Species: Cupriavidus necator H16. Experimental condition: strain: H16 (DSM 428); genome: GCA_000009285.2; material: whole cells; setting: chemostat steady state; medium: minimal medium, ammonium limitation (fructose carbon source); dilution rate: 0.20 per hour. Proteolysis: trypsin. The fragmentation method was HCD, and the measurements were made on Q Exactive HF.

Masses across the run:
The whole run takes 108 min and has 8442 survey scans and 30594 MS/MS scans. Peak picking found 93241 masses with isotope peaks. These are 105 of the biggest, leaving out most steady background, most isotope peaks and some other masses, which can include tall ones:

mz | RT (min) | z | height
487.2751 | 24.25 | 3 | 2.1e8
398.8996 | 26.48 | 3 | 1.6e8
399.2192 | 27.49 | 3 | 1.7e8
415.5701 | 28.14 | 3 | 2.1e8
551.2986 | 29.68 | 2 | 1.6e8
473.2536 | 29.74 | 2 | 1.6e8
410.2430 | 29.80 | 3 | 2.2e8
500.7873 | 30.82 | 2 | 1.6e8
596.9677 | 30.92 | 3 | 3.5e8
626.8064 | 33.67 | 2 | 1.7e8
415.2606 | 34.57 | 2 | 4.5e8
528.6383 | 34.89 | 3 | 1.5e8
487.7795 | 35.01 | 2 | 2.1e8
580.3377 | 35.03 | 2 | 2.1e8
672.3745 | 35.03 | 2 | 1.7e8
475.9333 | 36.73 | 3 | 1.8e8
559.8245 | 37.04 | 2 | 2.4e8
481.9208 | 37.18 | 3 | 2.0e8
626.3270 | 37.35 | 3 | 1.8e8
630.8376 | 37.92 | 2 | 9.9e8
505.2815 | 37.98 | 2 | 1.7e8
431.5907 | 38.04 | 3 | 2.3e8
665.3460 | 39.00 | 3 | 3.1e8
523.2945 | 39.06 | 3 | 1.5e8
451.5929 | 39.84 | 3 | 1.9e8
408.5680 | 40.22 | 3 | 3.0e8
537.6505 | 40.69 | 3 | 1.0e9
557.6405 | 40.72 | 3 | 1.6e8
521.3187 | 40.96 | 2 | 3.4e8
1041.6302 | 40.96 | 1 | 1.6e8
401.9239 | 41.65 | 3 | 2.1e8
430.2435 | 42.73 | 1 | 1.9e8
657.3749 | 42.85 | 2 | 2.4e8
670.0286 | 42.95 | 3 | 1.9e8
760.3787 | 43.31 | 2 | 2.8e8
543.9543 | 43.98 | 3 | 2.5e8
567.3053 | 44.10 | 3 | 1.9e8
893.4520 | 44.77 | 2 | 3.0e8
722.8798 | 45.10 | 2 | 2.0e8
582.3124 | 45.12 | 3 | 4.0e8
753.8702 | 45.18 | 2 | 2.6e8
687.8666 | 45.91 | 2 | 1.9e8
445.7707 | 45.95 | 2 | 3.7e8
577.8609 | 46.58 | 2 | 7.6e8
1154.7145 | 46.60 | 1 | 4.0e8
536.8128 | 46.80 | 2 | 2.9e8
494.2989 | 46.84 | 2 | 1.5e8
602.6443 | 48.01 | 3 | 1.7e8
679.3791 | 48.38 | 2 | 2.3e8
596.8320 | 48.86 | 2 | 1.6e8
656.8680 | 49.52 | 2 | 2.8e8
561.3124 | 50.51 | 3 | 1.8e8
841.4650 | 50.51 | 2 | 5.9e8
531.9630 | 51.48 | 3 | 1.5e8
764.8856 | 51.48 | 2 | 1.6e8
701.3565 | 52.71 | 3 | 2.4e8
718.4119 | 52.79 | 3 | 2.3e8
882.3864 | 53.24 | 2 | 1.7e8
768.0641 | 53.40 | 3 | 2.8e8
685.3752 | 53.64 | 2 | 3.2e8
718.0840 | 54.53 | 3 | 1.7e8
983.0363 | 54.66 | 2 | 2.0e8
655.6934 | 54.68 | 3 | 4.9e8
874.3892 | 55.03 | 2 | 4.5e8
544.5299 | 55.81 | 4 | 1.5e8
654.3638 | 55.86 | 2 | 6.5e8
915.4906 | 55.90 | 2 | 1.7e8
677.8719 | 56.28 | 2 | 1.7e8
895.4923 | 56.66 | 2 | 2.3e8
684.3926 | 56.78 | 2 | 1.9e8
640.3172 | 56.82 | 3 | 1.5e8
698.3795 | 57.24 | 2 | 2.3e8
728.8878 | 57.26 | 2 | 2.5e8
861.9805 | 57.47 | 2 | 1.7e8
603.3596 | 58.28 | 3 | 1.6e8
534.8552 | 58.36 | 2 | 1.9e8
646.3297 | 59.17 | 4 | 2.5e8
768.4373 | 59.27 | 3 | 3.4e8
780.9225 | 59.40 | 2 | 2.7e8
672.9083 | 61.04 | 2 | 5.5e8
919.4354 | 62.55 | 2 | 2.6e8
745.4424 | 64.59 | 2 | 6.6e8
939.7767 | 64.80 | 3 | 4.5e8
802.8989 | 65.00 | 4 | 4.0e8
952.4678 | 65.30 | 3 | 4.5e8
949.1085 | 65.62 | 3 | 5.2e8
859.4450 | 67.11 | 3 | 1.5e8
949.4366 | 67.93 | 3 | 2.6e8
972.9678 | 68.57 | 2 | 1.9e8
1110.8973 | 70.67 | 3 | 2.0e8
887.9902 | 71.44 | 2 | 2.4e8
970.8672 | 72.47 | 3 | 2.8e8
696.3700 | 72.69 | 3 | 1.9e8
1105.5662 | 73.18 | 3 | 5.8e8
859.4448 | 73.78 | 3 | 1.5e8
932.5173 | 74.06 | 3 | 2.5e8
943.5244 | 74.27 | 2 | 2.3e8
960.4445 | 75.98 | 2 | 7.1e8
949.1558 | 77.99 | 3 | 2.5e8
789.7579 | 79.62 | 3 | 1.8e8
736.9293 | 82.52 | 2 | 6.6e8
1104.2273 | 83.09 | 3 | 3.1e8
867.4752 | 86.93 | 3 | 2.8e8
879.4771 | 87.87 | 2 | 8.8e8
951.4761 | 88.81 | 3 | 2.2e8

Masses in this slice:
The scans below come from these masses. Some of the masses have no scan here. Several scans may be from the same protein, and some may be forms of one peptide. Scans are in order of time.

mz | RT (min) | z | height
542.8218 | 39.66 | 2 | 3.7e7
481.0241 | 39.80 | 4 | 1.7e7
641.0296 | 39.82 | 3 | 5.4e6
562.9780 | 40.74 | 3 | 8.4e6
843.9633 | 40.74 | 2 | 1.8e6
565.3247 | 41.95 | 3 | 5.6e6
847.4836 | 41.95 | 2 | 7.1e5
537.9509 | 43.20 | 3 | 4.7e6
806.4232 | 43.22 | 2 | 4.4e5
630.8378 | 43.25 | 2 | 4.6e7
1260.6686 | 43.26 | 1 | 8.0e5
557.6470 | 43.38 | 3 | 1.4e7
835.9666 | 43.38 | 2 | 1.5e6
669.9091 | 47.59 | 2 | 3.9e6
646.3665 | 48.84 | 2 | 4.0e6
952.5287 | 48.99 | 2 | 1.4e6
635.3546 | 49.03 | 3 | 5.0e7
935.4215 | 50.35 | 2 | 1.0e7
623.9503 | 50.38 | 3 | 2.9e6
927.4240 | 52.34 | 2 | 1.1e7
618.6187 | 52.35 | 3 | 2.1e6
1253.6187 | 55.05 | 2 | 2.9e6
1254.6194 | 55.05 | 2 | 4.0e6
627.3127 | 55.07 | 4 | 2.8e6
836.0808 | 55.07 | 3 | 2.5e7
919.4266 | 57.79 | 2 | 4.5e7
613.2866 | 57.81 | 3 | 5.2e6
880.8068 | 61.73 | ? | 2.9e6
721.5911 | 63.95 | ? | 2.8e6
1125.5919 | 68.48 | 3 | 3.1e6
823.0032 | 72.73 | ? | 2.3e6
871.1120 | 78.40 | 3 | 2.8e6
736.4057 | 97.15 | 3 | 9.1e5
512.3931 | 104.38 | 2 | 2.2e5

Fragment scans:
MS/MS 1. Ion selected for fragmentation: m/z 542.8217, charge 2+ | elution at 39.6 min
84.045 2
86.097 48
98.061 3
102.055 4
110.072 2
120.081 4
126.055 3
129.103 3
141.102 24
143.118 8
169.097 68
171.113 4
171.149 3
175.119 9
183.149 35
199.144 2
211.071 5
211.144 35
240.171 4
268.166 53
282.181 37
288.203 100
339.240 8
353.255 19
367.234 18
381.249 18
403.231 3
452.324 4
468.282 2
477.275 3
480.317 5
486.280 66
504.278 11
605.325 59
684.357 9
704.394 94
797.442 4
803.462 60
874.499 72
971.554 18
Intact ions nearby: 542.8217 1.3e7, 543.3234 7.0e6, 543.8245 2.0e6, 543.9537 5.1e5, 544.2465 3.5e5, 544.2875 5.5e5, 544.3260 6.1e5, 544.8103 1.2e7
ID: LPAVVTTDLR
Confidence: 99%
From: Electron transfer flavoprotein subunit beta (fixA, Q0KDG0)
Fragment matches: 86.10 -> immonium L/I; 141.10 -> int. PA-CO; 143.12 -> int. AV-CO; 169.10 -> int. PA; 171.11 -> int. AV; 171.15 -> int. VV-CO; 175.12 -> y1; 183.15 -> a2; 199.14 -> int. VV; 211.14 -> b2; 268.17 -> int. PAV; 282.18 -> b3; 288.20 -> y2; 353.26 -> a4; 367.23 -> int. PAVV; 381.25 -> b4; 403.23 -> y3; 452.32 -> a5; 468.28 -> int. PAVVT; 477.28 -> y9-H2O^2+; 480.32 -> b5; 486.28 -> y9^2+; 504.28 -> y4; 605.33 -> y5; 704.39 -> y6; 797.44 -> b8; 803.46 -> y7; 874.50 -> y8; 971.55 -> y9

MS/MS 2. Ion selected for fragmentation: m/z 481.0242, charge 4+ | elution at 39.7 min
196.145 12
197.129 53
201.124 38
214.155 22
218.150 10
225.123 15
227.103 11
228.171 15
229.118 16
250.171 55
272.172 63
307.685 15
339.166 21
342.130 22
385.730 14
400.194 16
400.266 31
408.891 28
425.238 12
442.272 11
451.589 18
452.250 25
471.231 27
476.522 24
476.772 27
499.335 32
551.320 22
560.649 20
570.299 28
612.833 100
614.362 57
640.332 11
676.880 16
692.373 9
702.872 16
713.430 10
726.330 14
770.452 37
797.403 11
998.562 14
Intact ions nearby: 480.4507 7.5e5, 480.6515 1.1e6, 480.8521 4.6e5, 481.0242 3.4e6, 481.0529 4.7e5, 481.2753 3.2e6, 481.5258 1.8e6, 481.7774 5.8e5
ID: QLDIVKPEDLGVDVKPR
Confidence: 99%
From: Electron transfer flavoprotein subunit beta (fixA, Q0KDG0)
Fragment matches: 201.12 -> int. LD-CO; 214.16 -> a2; 225.12 -> b2-NH3; 227.10 -> int. PE; 228.17 -> int. VK; 229.12 -> int. LD; 250.17 -> y4^2+; 272.17 -> y2; 307.69 -> y5^2+; 339.17 -> b3-H2O; 342.13 -> int. PED; 385.73 -> y7^2+; 400.27 -> y3; 408.89 -> y11^3+; 442.27 -> y8^2+; 451.59 -> y12^3+; 452.25 -> b4-H2O; 476.52 -> precursor-H2O^4+; 476.77 -> precursor-NH3^4+; 499.34 -> y4; 551.32 -> b5-H2O; 560.65 -> y15^3+; 612.83 -> y11^2+; 614.36 -> y5; 676.88 -> y12^2+; 702.87 -> b13-H2O^2+; 713.43 -> y6; 770.45 -> y7; 998.56 -> y9

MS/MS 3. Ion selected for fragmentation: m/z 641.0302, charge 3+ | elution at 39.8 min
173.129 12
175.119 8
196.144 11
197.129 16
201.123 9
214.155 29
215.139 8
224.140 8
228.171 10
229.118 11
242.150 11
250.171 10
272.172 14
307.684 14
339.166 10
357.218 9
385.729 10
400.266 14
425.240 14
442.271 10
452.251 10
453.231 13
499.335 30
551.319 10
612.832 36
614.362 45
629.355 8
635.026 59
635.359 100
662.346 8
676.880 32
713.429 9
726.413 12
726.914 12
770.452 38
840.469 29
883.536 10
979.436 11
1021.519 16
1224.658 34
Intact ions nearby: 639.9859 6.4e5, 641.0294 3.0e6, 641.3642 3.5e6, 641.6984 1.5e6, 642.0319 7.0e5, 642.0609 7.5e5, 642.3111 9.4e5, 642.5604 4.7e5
Same neutral mass as scan 2, at another charge and at about the same time. Recurring here: scan 2's y5, y5^2+, y6, y7, y7^2+, y8^2+, y11^2+ and y12^2+.
ID: QLDIVKPEDLGVDVKPR
Confidence: 99%
From: Electron transfer flavoprotein subunit beta (fixA, Q0KDG0)
Fragment matches: 175.12 -> y1; 201.12 -> int. LD-CO; 214.16 -> a2; 224.14 -> b2-H2O; 228.17 -> int. VK; 229.12 -> int. LD; 242.15 -> b2; 250.17 -> y4^2+; 272.17 -> y2; 307.68 -> y5^2+; 339.17 -> b3-H2O; 357.22 -> y6^2+; 385.73 -> y7^2+; 400.27 -> y3; 442.27 -> y8^2+; 452.25 -> b4-H2O; 453.23 -> b4-NH3; 499.34 -> y4; 551.32 -> b5-H2O; 612.83 -> y11^2+; 614.36 -> y5; 635.03 -> precursor-H2O^3+; 635.36 -> precursor-NH3^3+; 676.88 -> y12^2+; 713.43 -> y6; 726.41 -> y13^2+; 726.91 -> y13^2+ 13C; 770.45 -> y7; 840.47 -> y15^2+; 883.54 -> y8; 1021.52 -> b9-NH3; 1224.66 -> y11

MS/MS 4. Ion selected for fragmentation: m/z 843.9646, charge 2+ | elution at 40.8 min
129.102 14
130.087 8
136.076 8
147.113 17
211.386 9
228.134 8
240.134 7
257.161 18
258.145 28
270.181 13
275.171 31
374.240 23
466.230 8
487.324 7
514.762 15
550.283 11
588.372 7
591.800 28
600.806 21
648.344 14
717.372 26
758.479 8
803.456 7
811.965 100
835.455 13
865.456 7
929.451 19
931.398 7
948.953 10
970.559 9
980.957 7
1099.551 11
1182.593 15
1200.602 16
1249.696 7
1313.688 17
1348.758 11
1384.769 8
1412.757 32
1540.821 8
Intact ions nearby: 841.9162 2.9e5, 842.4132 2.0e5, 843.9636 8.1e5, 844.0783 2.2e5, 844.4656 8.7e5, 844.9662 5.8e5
ID: RSAGVM[+15.9949]VPDVATLVQK
Confidence: 99%
From: Electron transfer flavoprotein subunit beta (fixA, Q0KDG0)
Fragment matches: 129.10 -> y1-H2O; 130.09 -> y1-NH3; 147.11 -> y1; 228.13 -> int. VQ; 257.16 -> y2-H2O; 258.15 -> y2-NH3; 275.17 -> y2; 374.24 -> y3; 487.32 -> y4; 514.76 -> b10^2+; 550.28 -> b11^2+; 588.37 -> y5; 591.80 -> b12-H2O^2+; 600.81 -> b12^2+; 648.34 -> b13-H2O^2+; 717.37 -> b7; 758.48 -> y7; 811.97 -> precursor-CH4SO^2+; 835.46 -> precursor-NH3^2+; 865.46 -> b9-CH4SO; 929.45 -> b9; 970.56 -> y9; 1099.55 -> b11; 1182.59 -> b12-H2O; 1200.60 -> b12; 1249.70 -> b13-CH4SO; 1313.69 -> b13; 1348.76 -> b14-CH4SO; 1384.77 -> a14; 1412.76 -> b14; 1540.82 -> b15

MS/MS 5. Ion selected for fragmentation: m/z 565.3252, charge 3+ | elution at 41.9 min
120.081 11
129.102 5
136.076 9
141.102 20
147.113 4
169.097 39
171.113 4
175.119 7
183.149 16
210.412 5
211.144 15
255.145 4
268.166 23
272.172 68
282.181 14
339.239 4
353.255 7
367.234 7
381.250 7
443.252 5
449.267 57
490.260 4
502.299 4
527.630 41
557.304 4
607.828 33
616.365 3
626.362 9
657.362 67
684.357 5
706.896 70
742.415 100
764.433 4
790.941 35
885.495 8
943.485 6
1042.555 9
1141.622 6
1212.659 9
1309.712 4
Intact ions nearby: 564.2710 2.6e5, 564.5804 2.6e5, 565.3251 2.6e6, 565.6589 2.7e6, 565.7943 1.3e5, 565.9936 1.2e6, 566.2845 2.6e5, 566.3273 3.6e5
Relative to scan 1, the neutral mass is about 609.32 Da heavier. Recurring here: that scan's b2, b3, b4 and y1. Shifted by that mass, divided by the ion's charge: that scan's y9^2+ to 790.94 (y14^2+ here).
ID: LPAVVTTDLRLNEPR
Confidence: 99%
From: Electron transfer flavoprotein subunit beta (fixA, Q0KDG0)
Fragment matches: 141.10 -> int. PA-CO; 169.10 -> int. PA; 171.11 -> int. AV; 175.12 -> y1; 183.15 -> a2; 211.14 -> b2; 255.15 -> y2-NH3; 268.17 -> int. PAV; 272.17 -> y2; 282.18 -> b3; 353.26 -> a4; 367.23 -> int. PAVV; 381.25 -> b4; 449.27 -> y7^2+; 527.63 -> y14^3+; 557.30 -> y9^2+; 607.83 -> y10^2+; 657.36 -> y11^2+; 706.90 -> y12^2+; 742.42 -> y13^2+; 790.94 -> y14^2+

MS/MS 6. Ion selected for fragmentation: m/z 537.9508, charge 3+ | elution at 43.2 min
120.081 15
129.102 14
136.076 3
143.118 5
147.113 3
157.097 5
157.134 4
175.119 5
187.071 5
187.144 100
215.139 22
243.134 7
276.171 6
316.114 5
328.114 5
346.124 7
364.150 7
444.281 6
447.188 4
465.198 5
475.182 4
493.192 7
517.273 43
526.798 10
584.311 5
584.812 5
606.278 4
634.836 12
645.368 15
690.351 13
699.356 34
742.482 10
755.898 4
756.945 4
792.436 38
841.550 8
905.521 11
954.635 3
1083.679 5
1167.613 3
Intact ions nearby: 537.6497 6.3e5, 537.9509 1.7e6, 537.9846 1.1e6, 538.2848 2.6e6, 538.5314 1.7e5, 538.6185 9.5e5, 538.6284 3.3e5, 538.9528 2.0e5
ID: TLETDFIFKPSASR
Confidence: 99%
From: Transcriptional regulator (H16_B1210, Q0K1X4)
Fragment matches: 120.08 -> immonium F; 175.12 -> y1; 187.14 -> a2; 215.14 -> b2; 243.13 -> int. LE; 276.17 -> int. FK; 328.11 -> int. ETD-H2O; 346.12 -> int. ETD; 364.15 -> int. TDF; 493.19 -> int. ETDF; 517.27 -> y5; 526.80 -> y9^2+; 584.31 -> y10^2+; 584.81 -> y10^2+ 13C; 634.84 -> y11^2+; 645.37 -> y6; 690.35 -> y12-H2O^2+; 699.36 -> y12^2+; 755.90 -> y13^2+; 792.44 -> y7; 905.52 -> y8; 1167.61 -> y10
Apparently also in the isolation window: VGEEIEIVGIKPTVK (3+), giving 147.11 -> y1; 157.10 -> b2; 444.28 -> y4; 742.48 -> y7; 841.55 -> y8; 954.64 -> y9; 1083.68 -> y10

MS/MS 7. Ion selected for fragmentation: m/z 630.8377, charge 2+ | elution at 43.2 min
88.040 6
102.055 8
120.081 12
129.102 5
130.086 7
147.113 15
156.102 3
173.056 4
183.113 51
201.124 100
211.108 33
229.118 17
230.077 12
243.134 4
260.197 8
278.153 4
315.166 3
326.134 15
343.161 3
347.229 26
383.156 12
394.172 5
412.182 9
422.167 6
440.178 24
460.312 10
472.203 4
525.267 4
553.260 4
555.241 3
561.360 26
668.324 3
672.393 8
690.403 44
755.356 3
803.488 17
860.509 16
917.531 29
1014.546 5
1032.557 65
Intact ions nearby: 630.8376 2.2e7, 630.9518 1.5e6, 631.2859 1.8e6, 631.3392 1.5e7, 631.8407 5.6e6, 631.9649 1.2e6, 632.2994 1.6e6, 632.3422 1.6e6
ID: EVDGGLETLSLK
Confidence: 99%
From: Electron transfer flavoprotein subunit beta (fixA, Q0KDG0)
Fragment matches: 88.04 -> immonium D; 102.06 -> a1; 129.10 -> y1-H2O; 130.09 -> y1-NH3; 147.11 -> y1; 173.06 -> int. DG; 201.12 -> a2; 211.11 -> b2-H2O; 229.12 -> b2; 230.08 -> int. DGG; 243.13 -> int. LE; 260.20 -> y2; 326.13 -> b3-H2O; 343.16 -> int. DGGL; 347.23 -> y3; 383.16 -> b4-H2O; 440.18 -> b5-H2O; 460.31 -> y4; 553.26 -> b6-H2O; 561.36 -> y5; 672.39 -> y6-H2O; 690.40 -> y6; 803.49 -> y7; 860.51 -> y8; 917.53 -> y9; 1014.55 -> y10-H2O; 1032.56 -> y10

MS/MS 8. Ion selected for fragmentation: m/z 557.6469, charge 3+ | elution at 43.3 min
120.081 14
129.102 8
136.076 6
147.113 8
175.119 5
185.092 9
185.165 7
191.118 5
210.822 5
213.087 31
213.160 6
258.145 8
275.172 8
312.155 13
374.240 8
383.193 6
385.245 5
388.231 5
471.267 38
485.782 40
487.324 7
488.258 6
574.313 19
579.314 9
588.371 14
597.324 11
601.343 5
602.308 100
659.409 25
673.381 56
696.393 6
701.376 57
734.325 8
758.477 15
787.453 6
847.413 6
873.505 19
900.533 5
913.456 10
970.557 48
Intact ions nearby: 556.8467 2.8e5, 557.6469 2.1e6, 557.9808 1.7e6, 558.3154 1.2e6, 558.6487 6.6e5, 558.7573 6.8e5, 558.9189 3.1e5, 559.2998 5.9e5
Against scan 4, the neutral mass is about 16.00 Da lighter. The peaks in common include that scan's y1, y2, y3, y4, y5, y7 and y9. Moved by the same mass: scan 4's b7 to 701.38, b9 to 913.46.
ID: RSAGVMVPDVATLVQK
Confidence: 99%
From: Electron transfer flavoprotein subunit beta (fixA, Q0KDG0)
Fragment matches: 129.10 -> y1-H2O; 147.11 -> y1; 185.09 -> int. PD-CO; 185.17 -> int. LV-CO; 213.09 -> int. PD; 213.16 -> int. LV; 258.15 -> y2-NH3; 275.17 -> y2; 312.16 -> int. VPD; 374.24 -> y3; 383.19 -> int. PDVA; 385.25 -> int. VATL; 471.27 -> b5; 485.78 -> y9^2+; 487.32 -> y4; 574.31 -> a6; 588.37 -> y5; 597.32 -> int. PDVATL; 602.31 -> b6; 659.41 -> y6; 673.38 -> a7; 701.38 -> b7; 758.48 -> y7; 873.51 -> y8; 913.46 -> b9; 970.56 -> y9

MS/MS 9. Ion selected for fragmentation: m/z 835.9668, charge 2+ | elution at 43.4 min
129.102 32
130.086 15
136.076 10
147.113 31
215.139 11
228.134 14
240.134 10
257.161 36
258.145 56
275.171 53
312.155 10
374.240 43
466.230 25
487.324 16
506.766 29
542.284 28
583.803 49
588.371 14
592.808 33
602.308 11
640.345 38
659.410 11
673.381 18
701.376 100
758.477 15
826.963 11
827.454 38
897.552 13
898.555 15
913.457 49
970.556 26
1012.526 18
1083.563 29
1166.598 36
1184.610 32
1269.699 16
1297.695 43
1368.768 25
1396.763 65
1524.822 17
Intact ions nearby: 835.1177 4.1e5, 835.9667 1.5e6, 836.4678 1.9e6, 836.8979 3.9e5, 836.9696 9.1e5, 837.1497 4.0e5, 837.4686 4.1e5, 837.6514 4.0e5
Same neutral mass as scan 8, in a different charge state and at about the same time. Recurring here: scan 8's y1, y2, y3, y4, y5, y6, y7 and y9.
ID: RSAGVMVPDVATLVQK
Confidence: 99%
From: Electron transfer flavoprotein subunit beta (fixA, Q0KDG0)
Fragment matches: 129.10 -> y1-H2O; 130.09 -> y1-NH3; 147.11 -> y1; 215.14 -> int. TL; 228.13 -> int. VQ; 257.16 -> y2-H2O; 258.15 -> y2-NH3; 275.17 -> y2; 312.16 -> int. VPD; 374.24 -> y3; 487.32 -> y4; 506.77 -> b10^2+; 542.28 -> b11^2+; 583.80 -> b12-H2O^2+; 588.37 -> y5; 592.81 -> b12^2+; 602.31 -> b6; 640.35 -> b13-H2O^2+; 659.41 -> y6; 673.38 -> a7; 701.38 -> b7; 758.48 -> y7; 826.96 -> precursor-H2O^2+; 827.45 -> precursor-NH3^2+; 913.46 -> b9; 970.56 -> y9; 1012.53 -> b10; 1083.56 -> b11; 1166.60 -> b12-H2O; 1184.61 -> b12; 1269.70 -> a13; 1297.70 -> b13; 1368.77 -> a14; 1396.76 -> b14; 1524.82 -> b15

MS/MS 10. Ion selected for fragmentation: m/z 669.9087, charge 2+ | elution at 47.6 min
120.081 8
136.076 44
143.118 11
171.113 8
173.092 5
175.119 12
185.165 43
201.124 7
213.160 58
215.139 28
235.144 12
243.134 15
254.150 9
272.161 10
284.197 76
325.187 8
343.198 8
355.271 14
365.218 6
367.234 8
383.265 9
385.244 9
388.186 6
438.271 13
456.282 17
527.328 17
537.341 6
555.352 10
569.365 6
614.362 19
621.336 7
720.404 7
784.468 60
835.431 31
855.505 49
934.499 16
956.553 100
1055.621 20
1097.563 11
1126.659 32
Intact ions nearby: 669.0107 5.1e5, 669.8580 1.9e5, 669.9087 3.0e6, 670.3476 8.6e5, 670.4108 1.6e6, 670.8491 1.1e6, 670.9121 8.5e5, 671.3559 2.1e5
ID: LVAVTALGSPLAAR
Confidence: 99%
From: Transcriptional regulator (H16_B1210, Q0K1X4)
Fragment matches: 143.12 -> int. VA-CO; 171.11 -> int. VA; 173.09 -> int. TA; 175.12 -> y1; 185.17 -> a2; 201.12 -> int. VT; 213.16 -> b2; 254.15 -> int. AVT-H2O; 272.16 -> int. AVT; 284.20 -> b3; 343.20 -> int. AVTA; 355.27 -> a4; 383.27 -> b4; 385.24 -> int. VTAL; 527.33 -> y5; 537.34 -> b6-H2O; 555.35 -> b6; 614.36 -> y6; 784.47 -> y8; 855.51 -> y9; 956.55 -> y10; 1055.62 -> y11; 1126.66 -> y12

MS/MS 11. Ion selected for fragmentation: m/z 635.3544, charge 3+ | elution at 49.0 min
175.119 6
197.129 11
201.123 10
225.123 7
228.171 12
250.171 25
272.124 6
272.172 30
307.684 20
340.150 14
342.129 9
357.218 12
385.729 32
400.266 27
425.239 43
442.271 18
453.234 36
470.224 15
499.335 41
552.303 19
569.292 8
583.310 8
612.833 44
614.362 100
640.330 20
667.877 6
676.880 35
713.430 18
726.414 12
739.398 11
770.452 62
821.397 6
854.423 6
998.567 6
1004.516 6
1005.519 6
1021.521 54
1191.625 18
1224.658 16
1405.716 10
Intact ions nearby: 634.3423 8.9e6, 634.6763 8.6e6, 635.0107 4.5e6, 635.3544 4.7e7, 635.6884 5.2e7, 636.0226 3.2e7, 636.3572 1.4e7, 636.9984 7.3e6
Compared with scan 2, the neutral mass is about 17.03 Da lighter. Recurring here: scan 2's y5^2+, y6, y7, y7^2+, y8^2+, y9, y11^2+ and y12^2+.
ID: [-17.0265]-QLDIVKPEDLGVDVKPR
Confidence: 99%
From: Electron transfer flavoprotein subunit beta (fixA, Q0KDG0)
Fragment matches: 175.12 -> y1; 197.13 -> a2; 225.12 -> b2; 228.17 -> int. VK; 250.17 -> y4^2+; 272.12 -> int. GVD; 272.17 -> y2; 307.68 -> y5^2+; 340.15 -> b3; 342.13 -> int. PED; 357.22 -> y6^2+; 385.73 -> y7^2+; 400.27 -> y3; 425.24 -> a4; 442.27 -> y8^2+; 453.23 -> b4; 470.22 -> int. KPED; 499.34 -> y4; 552.30 -> b5; 612.83 -> y11^2+; 614.36 -> y5; 667.88 -> y12-H2O^2+; 676.88 -> y12^2+; 713.43 -> y6; 726.41 -> y13^2+; 770.45 -> y7; 998.57 -> y9; 1021.52 -> b9; 1191.63 -> b11; 1224.66 -> y11; 1405.72 -> b13

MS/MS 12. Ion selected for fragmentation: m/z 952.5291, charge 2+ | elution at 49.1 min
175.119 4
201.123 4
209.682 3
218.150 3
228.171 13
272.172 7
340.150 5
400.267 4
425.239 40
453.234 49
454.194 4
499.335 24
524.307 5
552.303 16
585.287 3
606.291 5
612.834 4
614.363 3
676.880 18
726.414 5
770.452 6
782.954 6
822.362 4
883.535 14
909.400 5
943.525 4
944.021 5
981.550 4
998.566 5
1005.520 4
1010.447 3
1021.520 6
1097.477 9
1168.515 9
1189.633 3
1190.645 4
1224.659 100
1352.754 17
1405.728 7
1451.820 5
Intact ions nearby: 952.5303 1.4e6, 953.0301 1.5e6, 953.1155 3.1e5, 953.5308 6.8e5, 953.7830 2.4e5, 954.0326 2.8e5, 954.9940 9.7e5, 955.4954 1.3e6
The same neutral mass as scan 11, in a different charge state and at about the same time. The peaks in common include that scan's y4, y5, y7, y9, y11, y11^2+, y12^2+ and y13^2+.
ID: [-17.0265]-QLDIVKPEDLGVDVKPR
Confidence: 99%
From: Electron transfer flavoprotein subunit beta (fixA, Q0KDG0)
Fragment matches: 175.12 -> y1; 228.17 -> int. VK; 272.17 -> y2; 340.15 -> b3; 400.27 -> y3; 425.24 -> a4; 453.23 -> b4; 499.34 -> y4; 524.31 -> a5; 552.30 -> b5; 612.83 -> y11^2+; 614.36 -> y5; 676.88 -> y12^2+; 726.41 -> y13^2+; 770.45 -> y7; 782.95 -> y14^2+; 883.54 -> y8; 943.53 -> precursor-H2O^2+; 944.02 -> precursor-NH3^2+; 998.57 -> y9; 1021.52 -> b9; 1224.66 -> y11; 1352.75 -> y12; 1405.73 -> b13; 1451.82 -> y13

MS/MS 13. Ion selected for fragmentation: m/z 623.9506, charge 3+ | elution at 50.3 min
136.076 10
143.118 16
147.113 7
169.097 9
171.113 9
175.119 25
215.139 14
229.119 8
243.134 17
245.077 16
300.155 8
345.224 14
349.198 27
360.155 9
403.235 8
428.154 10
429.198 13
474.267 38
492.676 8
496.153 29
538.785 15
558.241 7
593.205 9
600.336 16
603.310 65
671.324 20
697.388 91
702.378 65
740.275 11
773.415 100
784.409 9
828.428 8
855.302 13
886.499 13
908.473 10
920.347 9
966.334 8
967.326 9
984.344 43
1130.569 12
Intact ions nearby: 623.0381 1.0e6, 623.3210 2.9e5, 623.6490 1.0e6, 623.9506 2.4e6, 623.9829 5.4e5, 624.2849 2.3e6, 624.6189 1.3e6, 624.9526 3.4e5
ID: M[+15.9949]SM[+15.9949]NPFDEIAVEEAVR
Confidence: 99%
From: Electron transfer flavoprotein subunit beta (fixA, Q0KDG0)
Fragment matches: 143.12 -> int. AV-CO; 171.11 -> int. AV; 175.12 -> y1; 215.14 -> int. EI-CO; 229.12 -> int. VE; 243.13 -> int. EI; 245.08 -> int. DE; 300.16 -> int. AVE; 345.22 -> y3; 360.16 -> int. PFD; 429.20 -> int. DEIA; 474.27 -> y4; 496.15 -> b4; 593.21 -> b5; 603.31 -> y5; 702.38 -> y6; 740.28 -> b6; 773.42 -> y7; 855.30 -> b7; 886.50 -> y8; 920.35 -> b8-CH4SO; 966.33 -> b8-H2O; 967.33 -> b8-NH3; 984.34 -> b8; 1130.57 -> y10

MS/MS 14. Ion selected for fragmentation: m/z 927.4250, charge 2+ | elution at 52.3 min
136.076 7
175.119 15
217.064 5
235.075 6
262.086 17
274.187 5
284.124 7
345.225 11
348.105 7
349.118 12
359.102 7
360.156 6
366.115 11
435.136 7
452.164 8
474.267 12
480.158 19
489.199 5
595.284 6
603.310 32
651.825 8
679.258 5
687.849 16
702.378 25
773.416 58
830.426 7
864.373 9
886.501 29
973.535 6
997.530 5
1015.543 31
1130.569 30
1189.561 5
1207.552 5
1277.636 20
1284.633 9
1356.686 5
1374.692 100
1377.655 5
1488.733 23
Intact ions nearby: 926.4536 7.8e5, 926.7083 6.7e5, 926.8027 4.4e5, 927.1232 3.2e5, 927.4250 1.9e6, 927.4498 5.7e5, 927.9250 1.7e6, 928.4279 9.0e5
Compared with scan 13, the neutral mass is about 15.99 Da lighter. Recurring here: scan 13's y1, y3, y4, y5, y6, y7, y8 and y10. Shifted by that mass: that scan's b4 to 480.16.
ID: M[+15.9949]SMNPFDEIAVEEAVR
Confidence: 98%
From: Electron transfer flavoprotein subunit beta (fixA, Q0KDG0)
Fragment matches: 175.12 -> y1; 217.06 -> b2-H2O; 235.08 -> b2; 274.19 -> y2; 345.23 -> y3; 348.11 -> b3-H2O; 360.16 -> int. PFD; 366.12 -> b3; 452.16 -> a4; 474.27 -> y4; 480.16 -> b4; 489.20 -> int. PFDE; 603.31 -> y5; 687.85 -> y12^2+; 702.38 -> y6; 773.42 -> y7; 886.50 -> y8; 997.53 -> y9-H2O; 1015.54 -> y9; 1130.57 -> y10; 1277.64 -> y11; 1356.69 -> y12-H2O; 1374.69 -> y12; 1488.73 -> y13

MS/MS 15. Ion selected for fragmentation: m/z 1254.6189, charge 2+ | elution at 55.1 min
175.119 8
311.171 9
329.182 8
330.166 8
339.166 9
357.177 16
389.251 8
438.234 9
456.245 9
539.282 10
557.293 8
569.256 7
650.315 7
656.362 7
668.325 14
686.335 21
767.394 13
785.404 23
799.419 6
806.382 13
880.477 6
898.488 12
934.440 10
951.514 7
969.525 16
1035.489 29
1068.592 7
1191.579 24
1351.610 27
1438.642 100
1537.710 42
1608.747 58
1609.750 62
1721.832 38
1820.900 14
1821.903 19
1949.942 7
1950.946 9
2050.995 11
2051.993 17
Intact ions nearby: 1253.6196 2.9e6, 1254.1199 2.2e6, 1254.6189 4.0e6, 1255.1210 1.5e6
ID: EAGVVTEVIAVSC[+57.0215]GVTQC[+57.0215]QETLR as its M+2 isotope
Confidence: 99%
From: Electron transfer flavoprotein subunit beta (fixA, Q0KDG0)
Fragment matches: 175.12 -> y1; 329.18 -> a4; 330.17 -> int. VTE; 339.17 -> b4-H2O; 357.18 -> b4; 389.25 -> y3; 438.23 -> b5-H2O; 456.25 -> b5; 539.28 -> b6-H2O; 557.29 -> b6; 668.33 -> b7-H2O; 686.34 -> b7; 767.39 -> b8-H2O; 785.40 -> b8; 806.38 -> y6; 880.48 -> b9-H2O; 898.49 -> b9; 934.44 -> y7; 951.51 -> b10-H2O; 969.53 -> b10; 1035.49 -> y8; 1068.59 -> b11; 1191.58 -> y10; 1351.61 -> y11; 1438.64 -> y12; 1537.71 -> y13; 1608.75 -> y14; 1609.75 -> y14 13C; 1721.83 -> y15; 1820.90 -> y16; 1821.90 -> y16 13C; 1949.94 -> y17; 1950.95 -> y17 13C; 2051.00 -> y18; 2051.99 -> y18 13C

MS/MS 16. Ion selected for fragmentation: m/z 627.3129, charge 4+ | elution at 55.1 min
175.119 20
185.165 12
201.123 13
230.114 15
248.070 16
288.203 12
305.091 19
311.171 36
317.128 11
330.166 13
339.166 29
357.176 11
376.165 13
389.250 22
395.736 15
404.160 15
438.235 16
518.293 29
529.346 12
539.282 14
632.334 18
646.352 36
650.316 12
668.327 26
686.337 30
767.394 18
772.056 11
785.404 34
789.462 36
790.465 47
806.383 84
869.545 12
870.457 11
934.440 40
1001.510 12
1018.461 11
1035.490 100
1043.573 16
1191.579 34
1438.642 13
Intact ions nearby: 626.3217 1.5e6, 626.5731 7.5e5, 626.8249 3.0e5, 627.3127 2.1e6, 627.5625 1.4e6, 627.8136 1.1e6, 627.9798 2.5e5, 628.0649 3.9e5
ID: EAGVVTEVIAVSC[+57.0215]GVTQC[+57.0215]QETLR
Confidence: 99%
From: Electron transfer flavoprotein subunit beta (fixA, Q0KDG0)
Fragment matches: 175.12 -> y1; 201.12 -> int. VT; 230.11 -> a3; 248.07 -> int. SC[+57.0215]; 288.20 -> y2; 305.09 -> int. SC[+57.0215]G; 317.13 -> int. C[+57.0215]GV; 330.17 -> int. VTE; 339.17 -> b4-H2O; 357.18 -> b4; 389.25 -> y3; 404.16 -> int. VSC[+57.0215]G; 438.24 -> b5-H2O; 518.29 -> y4; 539.28 -> b6-H2O; 646.35 -> y5; 668.33 -> b7-H2O; 686.34 -> b7; 767.39 -> b8-H2O; 785.40 -> b8; 806.38 -> y6; 934.44 -> y7; 1018.46 -> y8-NH3; 1035.49 -> y8; 1191.58 -> y10; 1438.64 -> y12

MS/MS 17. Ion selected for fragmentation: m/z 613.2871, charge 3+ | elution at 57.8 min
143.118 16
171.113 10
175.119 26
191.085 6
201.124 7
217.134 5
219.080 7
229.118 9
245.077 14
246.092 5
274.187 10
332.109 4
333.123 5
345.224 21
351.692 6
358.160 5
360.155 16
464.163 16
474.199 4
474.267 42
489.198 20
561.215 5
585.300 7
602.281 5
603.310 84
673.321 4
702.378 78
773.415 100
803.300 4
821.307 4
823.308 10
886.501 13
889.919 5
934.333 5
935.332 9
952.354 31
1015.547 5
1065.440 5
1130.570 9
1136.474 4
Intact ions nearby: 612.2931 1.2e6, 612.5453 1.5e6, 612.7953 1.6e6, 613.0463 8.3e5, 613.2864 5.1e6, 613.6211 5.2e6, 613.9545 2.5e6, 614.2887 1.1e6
Compared with scan 14, this peptide measures about 16.00 Da lighter. Recurring here: that scan's y3, y4, y5, y6, y7, y8, y9 and y10. Shifted by that mass: that scan's b2 to 219.08, b4 to 464.16.
ID: MSMNPFDEIAVEEAVR
Confidence: 99%
From: Electron transfer flavoprotein subunit beta (fixA, Q0KDG0)
Fragment matches: 143.12 -> int. AV-CO; 171.11 -> int. AV; 175.12 -> y1; 191.09 -> a2; 201.12 -> int. VE-CO; 219.08 -> b2; 229.12 -> int. VE; 245.08 -> int. DE; 246.09 -> int. MN; 274.19 -> y2; 332.11 -> b3-H2O; 333.12 -> int. SMN; 345.22 -> y3; 351.69 -> y6^2+; 358.16 -> int. DEI; 360.16 -> int. PFD; 464.16 -> b4; 474.20 -> int. NPFD; 474.27 -> y4; 489.20 -> int. PFDE; 561.22 -> b5; 585.30 -> y5-H2O; 602.28 -> int. PFDEI; 603.31 -> y5; 673.32 -> int. PFDEIA; 702.38 -> y6; 773.42 -> y7; 823.31 -> b7; 886.50 -> y8; 935.33 -> b8-NH3; 952.35 -> b8; 1015.55 -> y9; 1065.44 -> b9; 1130.57 -> y10; 1136.47 -> b10

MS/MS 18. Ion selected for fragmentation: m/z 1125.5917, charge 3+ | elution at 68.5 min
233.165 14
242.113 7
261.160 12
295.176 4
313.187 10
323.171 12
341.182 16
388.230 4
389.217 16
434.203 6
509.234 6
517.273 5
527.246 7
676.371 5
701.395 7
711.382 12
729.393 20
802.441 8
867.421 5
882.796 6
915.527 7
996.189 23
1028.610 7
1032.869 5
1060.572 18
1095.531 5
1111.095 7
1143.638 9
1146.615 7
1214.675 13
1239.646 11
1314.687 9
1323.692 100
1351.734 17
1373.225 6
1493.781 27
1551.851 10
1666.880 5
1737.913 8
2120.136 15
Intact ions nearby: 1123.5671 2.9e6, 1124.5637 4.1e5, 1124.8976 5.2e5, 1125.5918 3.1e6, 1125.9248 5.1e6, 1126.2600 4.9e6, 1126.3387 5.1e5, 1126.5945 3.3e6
ID: FLQPGSVPAGEATPATLADSIHADILTALEVNR
Confidence: 98%
From: Transcriptional regulator (H16_B1210, Q0K1X4)
Fragment matches: 233.17 -> a2; 242.11 -> int. PGS; 261.16 -> b2; 341.18 -> int. PGSV; 388.23 -> y3; 389.22 -> b3; 517.27 -> y4; 527.25 -> int. PAGEAT; 676.37 -> y12^2+; 701.40 -> y6; 711.38 -> b7-H2O; 729.39 -> b7; 802.44 -> y7; 915.53 -> y8; 996.19 -> y30^3+; 1028.61 -> y9; 1060.57 -> y20^2+; 1111.10 -> y21^2+; 1143.64 -> y10; 1146.62 -> y22^2+; 1214.68 -> y11; 1239.65 -> y24^2+; 1314.69 -> y26-H2O^2+; 1323.69 -> y26^2+; 1351.73 -> y12; 1493.78 -> y30^2+; 1551.85 -> y14; 1666.88 -> y15; 1737.91 -> y16; 2120.14 -> y20

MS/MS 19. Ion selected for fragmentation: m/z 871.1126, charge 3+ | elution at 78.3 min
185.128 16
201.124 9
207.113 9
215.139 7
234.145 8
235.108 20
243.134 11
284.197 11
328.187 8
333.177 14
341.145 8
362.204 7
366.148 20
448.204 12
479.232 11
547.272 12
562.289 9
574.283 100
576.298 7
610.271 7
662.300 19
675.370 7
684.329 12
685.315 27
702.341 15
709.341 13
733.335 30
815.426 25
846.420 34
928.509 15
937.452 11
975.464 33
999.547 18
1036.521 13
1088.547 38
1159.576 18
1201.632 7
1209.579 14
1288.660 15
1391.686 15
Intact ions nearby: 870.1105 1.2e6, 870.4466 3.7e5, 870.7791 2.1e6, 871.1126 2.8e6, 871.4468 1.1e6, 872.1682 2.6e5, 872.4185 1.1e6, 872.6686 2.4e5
ID: YAMLMVLDVLATQC[+57.0215]ALLQPDQSK as its M+3 isotope
Confidence: 99%
From: Transcriptional regulator (H16_B1210, Q0K1X4)
Fragment matches: 185.13 -> int. LA; 207.11 -> a2; 234.15 -> y2; 235.11 -> b2; 284.20 -> int. VLA; 328.19 -> int. VLD; 341.15 -> int. QPD; 362.20 -> y3; 366.15 -> b3; 479.23 -> b4; 574.28 -> y5; 610.27 -> b5; 684.33 -> y6-H2O; 685.32 -> y6-NH3; 702.34 -> y6; 709.34 -> b6; 815.43 -> y7; 928.51 -> y8; 937.45 -> b8; 999.55 -> y9; 1036.52 -> b9; 1159.58 -> y10

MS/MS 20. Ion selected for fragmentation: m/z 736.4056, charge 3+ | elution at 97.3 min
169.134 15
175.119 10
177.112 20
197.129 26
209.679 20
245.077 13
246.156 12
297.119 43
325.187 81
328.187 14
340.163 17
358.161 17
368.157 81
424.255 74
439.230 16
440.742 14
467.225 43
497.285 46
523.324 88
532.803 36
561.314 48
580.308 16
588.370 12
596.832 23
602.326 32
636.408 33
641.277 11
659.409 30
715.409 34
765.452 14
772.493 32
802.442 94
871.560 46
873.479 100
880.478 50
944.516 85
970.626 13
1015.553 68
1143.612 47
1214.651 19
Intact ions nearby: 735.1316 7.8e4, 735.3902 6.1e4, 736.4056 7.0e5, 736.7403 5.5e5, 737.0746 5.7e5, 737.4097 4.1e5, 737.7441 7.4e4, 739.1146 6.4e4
ID: [+26.0157]-VAQVVLEDLAGAAAASINELAR
Confidence: 75%
Competing matches: something else 25%
From: Transcriptional regulator (H16_B1210, Q0K1X4), if the peptide is right
Fragment matches: 169.13 -> a2; 175.12 -> y1; 197.13 -> b2; 245.08 -> int. ED; 246.16 -> y2; 325.19 -> b3; 358.16 -> int. LED; 424.26 -> b4; 523.32 -> b5; 602.33 -> y5; 636.41 -> b6; 715.41 -> y6; 765.45 -> b7; 802.44 -> y7; 873.48 -> y8; 880.48 -> b8; 944.52 -> y9; 1015.55 -> y10; 1143.61 -> y12; 1214.65 -> y13

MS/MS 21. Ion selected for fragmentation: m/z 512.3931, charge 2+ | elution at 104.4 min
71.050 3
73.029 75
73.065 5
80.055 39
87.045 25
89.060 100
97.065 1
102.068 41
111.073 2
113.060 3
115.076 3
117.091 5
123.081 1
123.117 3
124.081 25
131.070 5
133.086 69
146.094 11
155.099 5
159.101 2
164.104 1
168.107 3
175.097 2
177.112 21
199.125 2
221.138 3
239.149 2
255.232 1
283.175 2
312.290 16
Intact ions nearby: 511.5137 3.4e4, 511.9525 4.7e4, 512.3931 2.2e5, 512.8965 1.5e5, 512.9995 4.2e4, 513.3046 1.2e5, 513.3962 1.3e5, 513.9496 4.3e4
ID: no reliable match

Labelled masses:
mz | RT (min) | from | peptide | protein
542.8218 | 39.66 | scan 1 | LPAVVTTDLR | fixA
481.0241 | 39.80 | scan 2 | QLDIVKPEDLGVDVKPR | fixA
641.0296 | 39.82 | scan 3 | QLDIVKPEDLGVDVKPR | fixA
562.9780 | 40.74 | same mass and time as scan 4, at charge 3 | RSAGVM[+15.9949]VPDVATLVQK | fixA
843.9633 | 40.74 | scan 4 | RSAGVM[+15.9949]VPDVATLVQK | fixA
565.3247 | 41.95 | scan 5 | LPAVVTTDLRLNEPR | fixA
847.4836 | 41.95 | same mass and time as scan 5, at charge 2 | LPAVVTTDLRLNEPR | fixA
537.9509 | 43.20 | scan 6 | TLETDFIFKPSASR | Transcriptional regulator (Q0K1X4)
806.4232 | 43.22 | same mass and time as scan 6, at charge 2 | TLETDFIFKPSASR | Transcriptional regulator (Q0K1X4)
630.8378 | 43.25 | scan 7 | EVDGGLETLSLK | fixA
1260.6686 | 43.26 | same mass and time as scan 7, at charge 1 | EVDGGLETLSLK | fixA
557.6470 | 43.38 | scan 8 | RSAGVMVPDVATLVQK | fixA
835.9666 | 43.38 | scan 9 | RSAGVMVPDVATLVQK | fixA
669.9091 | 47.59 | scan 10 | LVAVTALGSPLAAR | Transcriptional regulator (Q0K1X4)
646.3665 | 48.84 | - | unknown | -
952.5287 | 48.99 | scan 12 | [-17.0265]-QLDIVKPEDLGVDVKPR | fixA
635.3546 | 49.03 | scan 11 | [-17.0265]-QLDIVKPEDLGVDVKPR | fixA
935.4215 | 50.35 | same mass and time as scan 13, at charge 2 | M[+15.9949]SM[+15.9949]NPFDEIAVEEAVR | fixA
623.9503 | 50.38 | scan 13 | M[+15.9949]SM[+15.9949]NPFDEIAVEEAVR | fixA
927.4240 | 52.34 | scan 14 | M[+15.9949]SMNPFDEIAVEEAVR | fixA
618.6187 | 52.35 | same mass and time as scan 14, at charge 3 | M[+15.9949]SMNPFDEIAVEEAVR | fixA
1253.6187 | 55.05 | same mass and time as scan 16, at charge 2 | EAGVVTEVIAVSC[+57.0215]GVTQC[+57.0215]QETLR | fixA
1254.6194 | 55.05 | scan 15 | EAGVVTEVIAVSC[+57.0215]GVTQC[+57.0215]QETLR as its M+2 isotope | fixA
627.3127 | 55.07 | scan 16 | EAGVVTEVIAVSC[+57.0215]GVTQC[+57.0215]QETLR | fixA
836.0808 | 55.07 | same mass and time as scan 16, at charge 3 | EAGVVTEVIAVSC[+57.0215]GVTQC[+57.0215]QETLR | fixA
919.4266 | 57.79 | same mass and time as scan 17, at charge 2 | MSMNPFDEIAVEEAVR | fixA
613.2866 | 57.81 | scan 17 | MSMNPFDEIAVEEAVR | fixA
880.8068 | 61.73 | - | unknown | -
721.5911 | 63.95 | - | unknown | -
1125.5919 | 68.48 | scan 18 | FLQPGSVPAGEATPATLADSIHADILTALEVNR | Transcriptional regulator (Q0K1X4)
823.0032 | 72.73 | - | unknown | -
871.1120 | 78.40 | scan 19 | YAMLMVLDVLATQC[+57.0215]ALLQPDQSK as its M+3 isotope | Transcriptional regulator (Q0K1X4)
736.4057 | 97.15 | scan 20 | [+26.0157]-VAQVVLEDLAGAAAASINELAR (uncertain) | Transcriptional regulator (Q0K1X4), if the peptide is right
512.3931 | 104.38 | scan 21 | unknown | -

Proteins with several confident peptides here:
- Scans 1, 2, 3, 4, 5, 7, 8, 9, 11, 12, 13, 14, 15, 16 and 17: 7 peptides of Electron transfer flavoprotein subunit beta (fixA, Q0KDG0). These scans cover residues 33-48, 51-73, 158-184, 198-214 and 226-241 of its 249 residues.
- Scans 6, 10, 18 and 19: 4 peptides of Transcriptional regulator (H16_B1210, Q0K1X4). These scans cover residues 84-116, 212-225 and 234-270 of its 301 residues. Scan 20 may belong here too.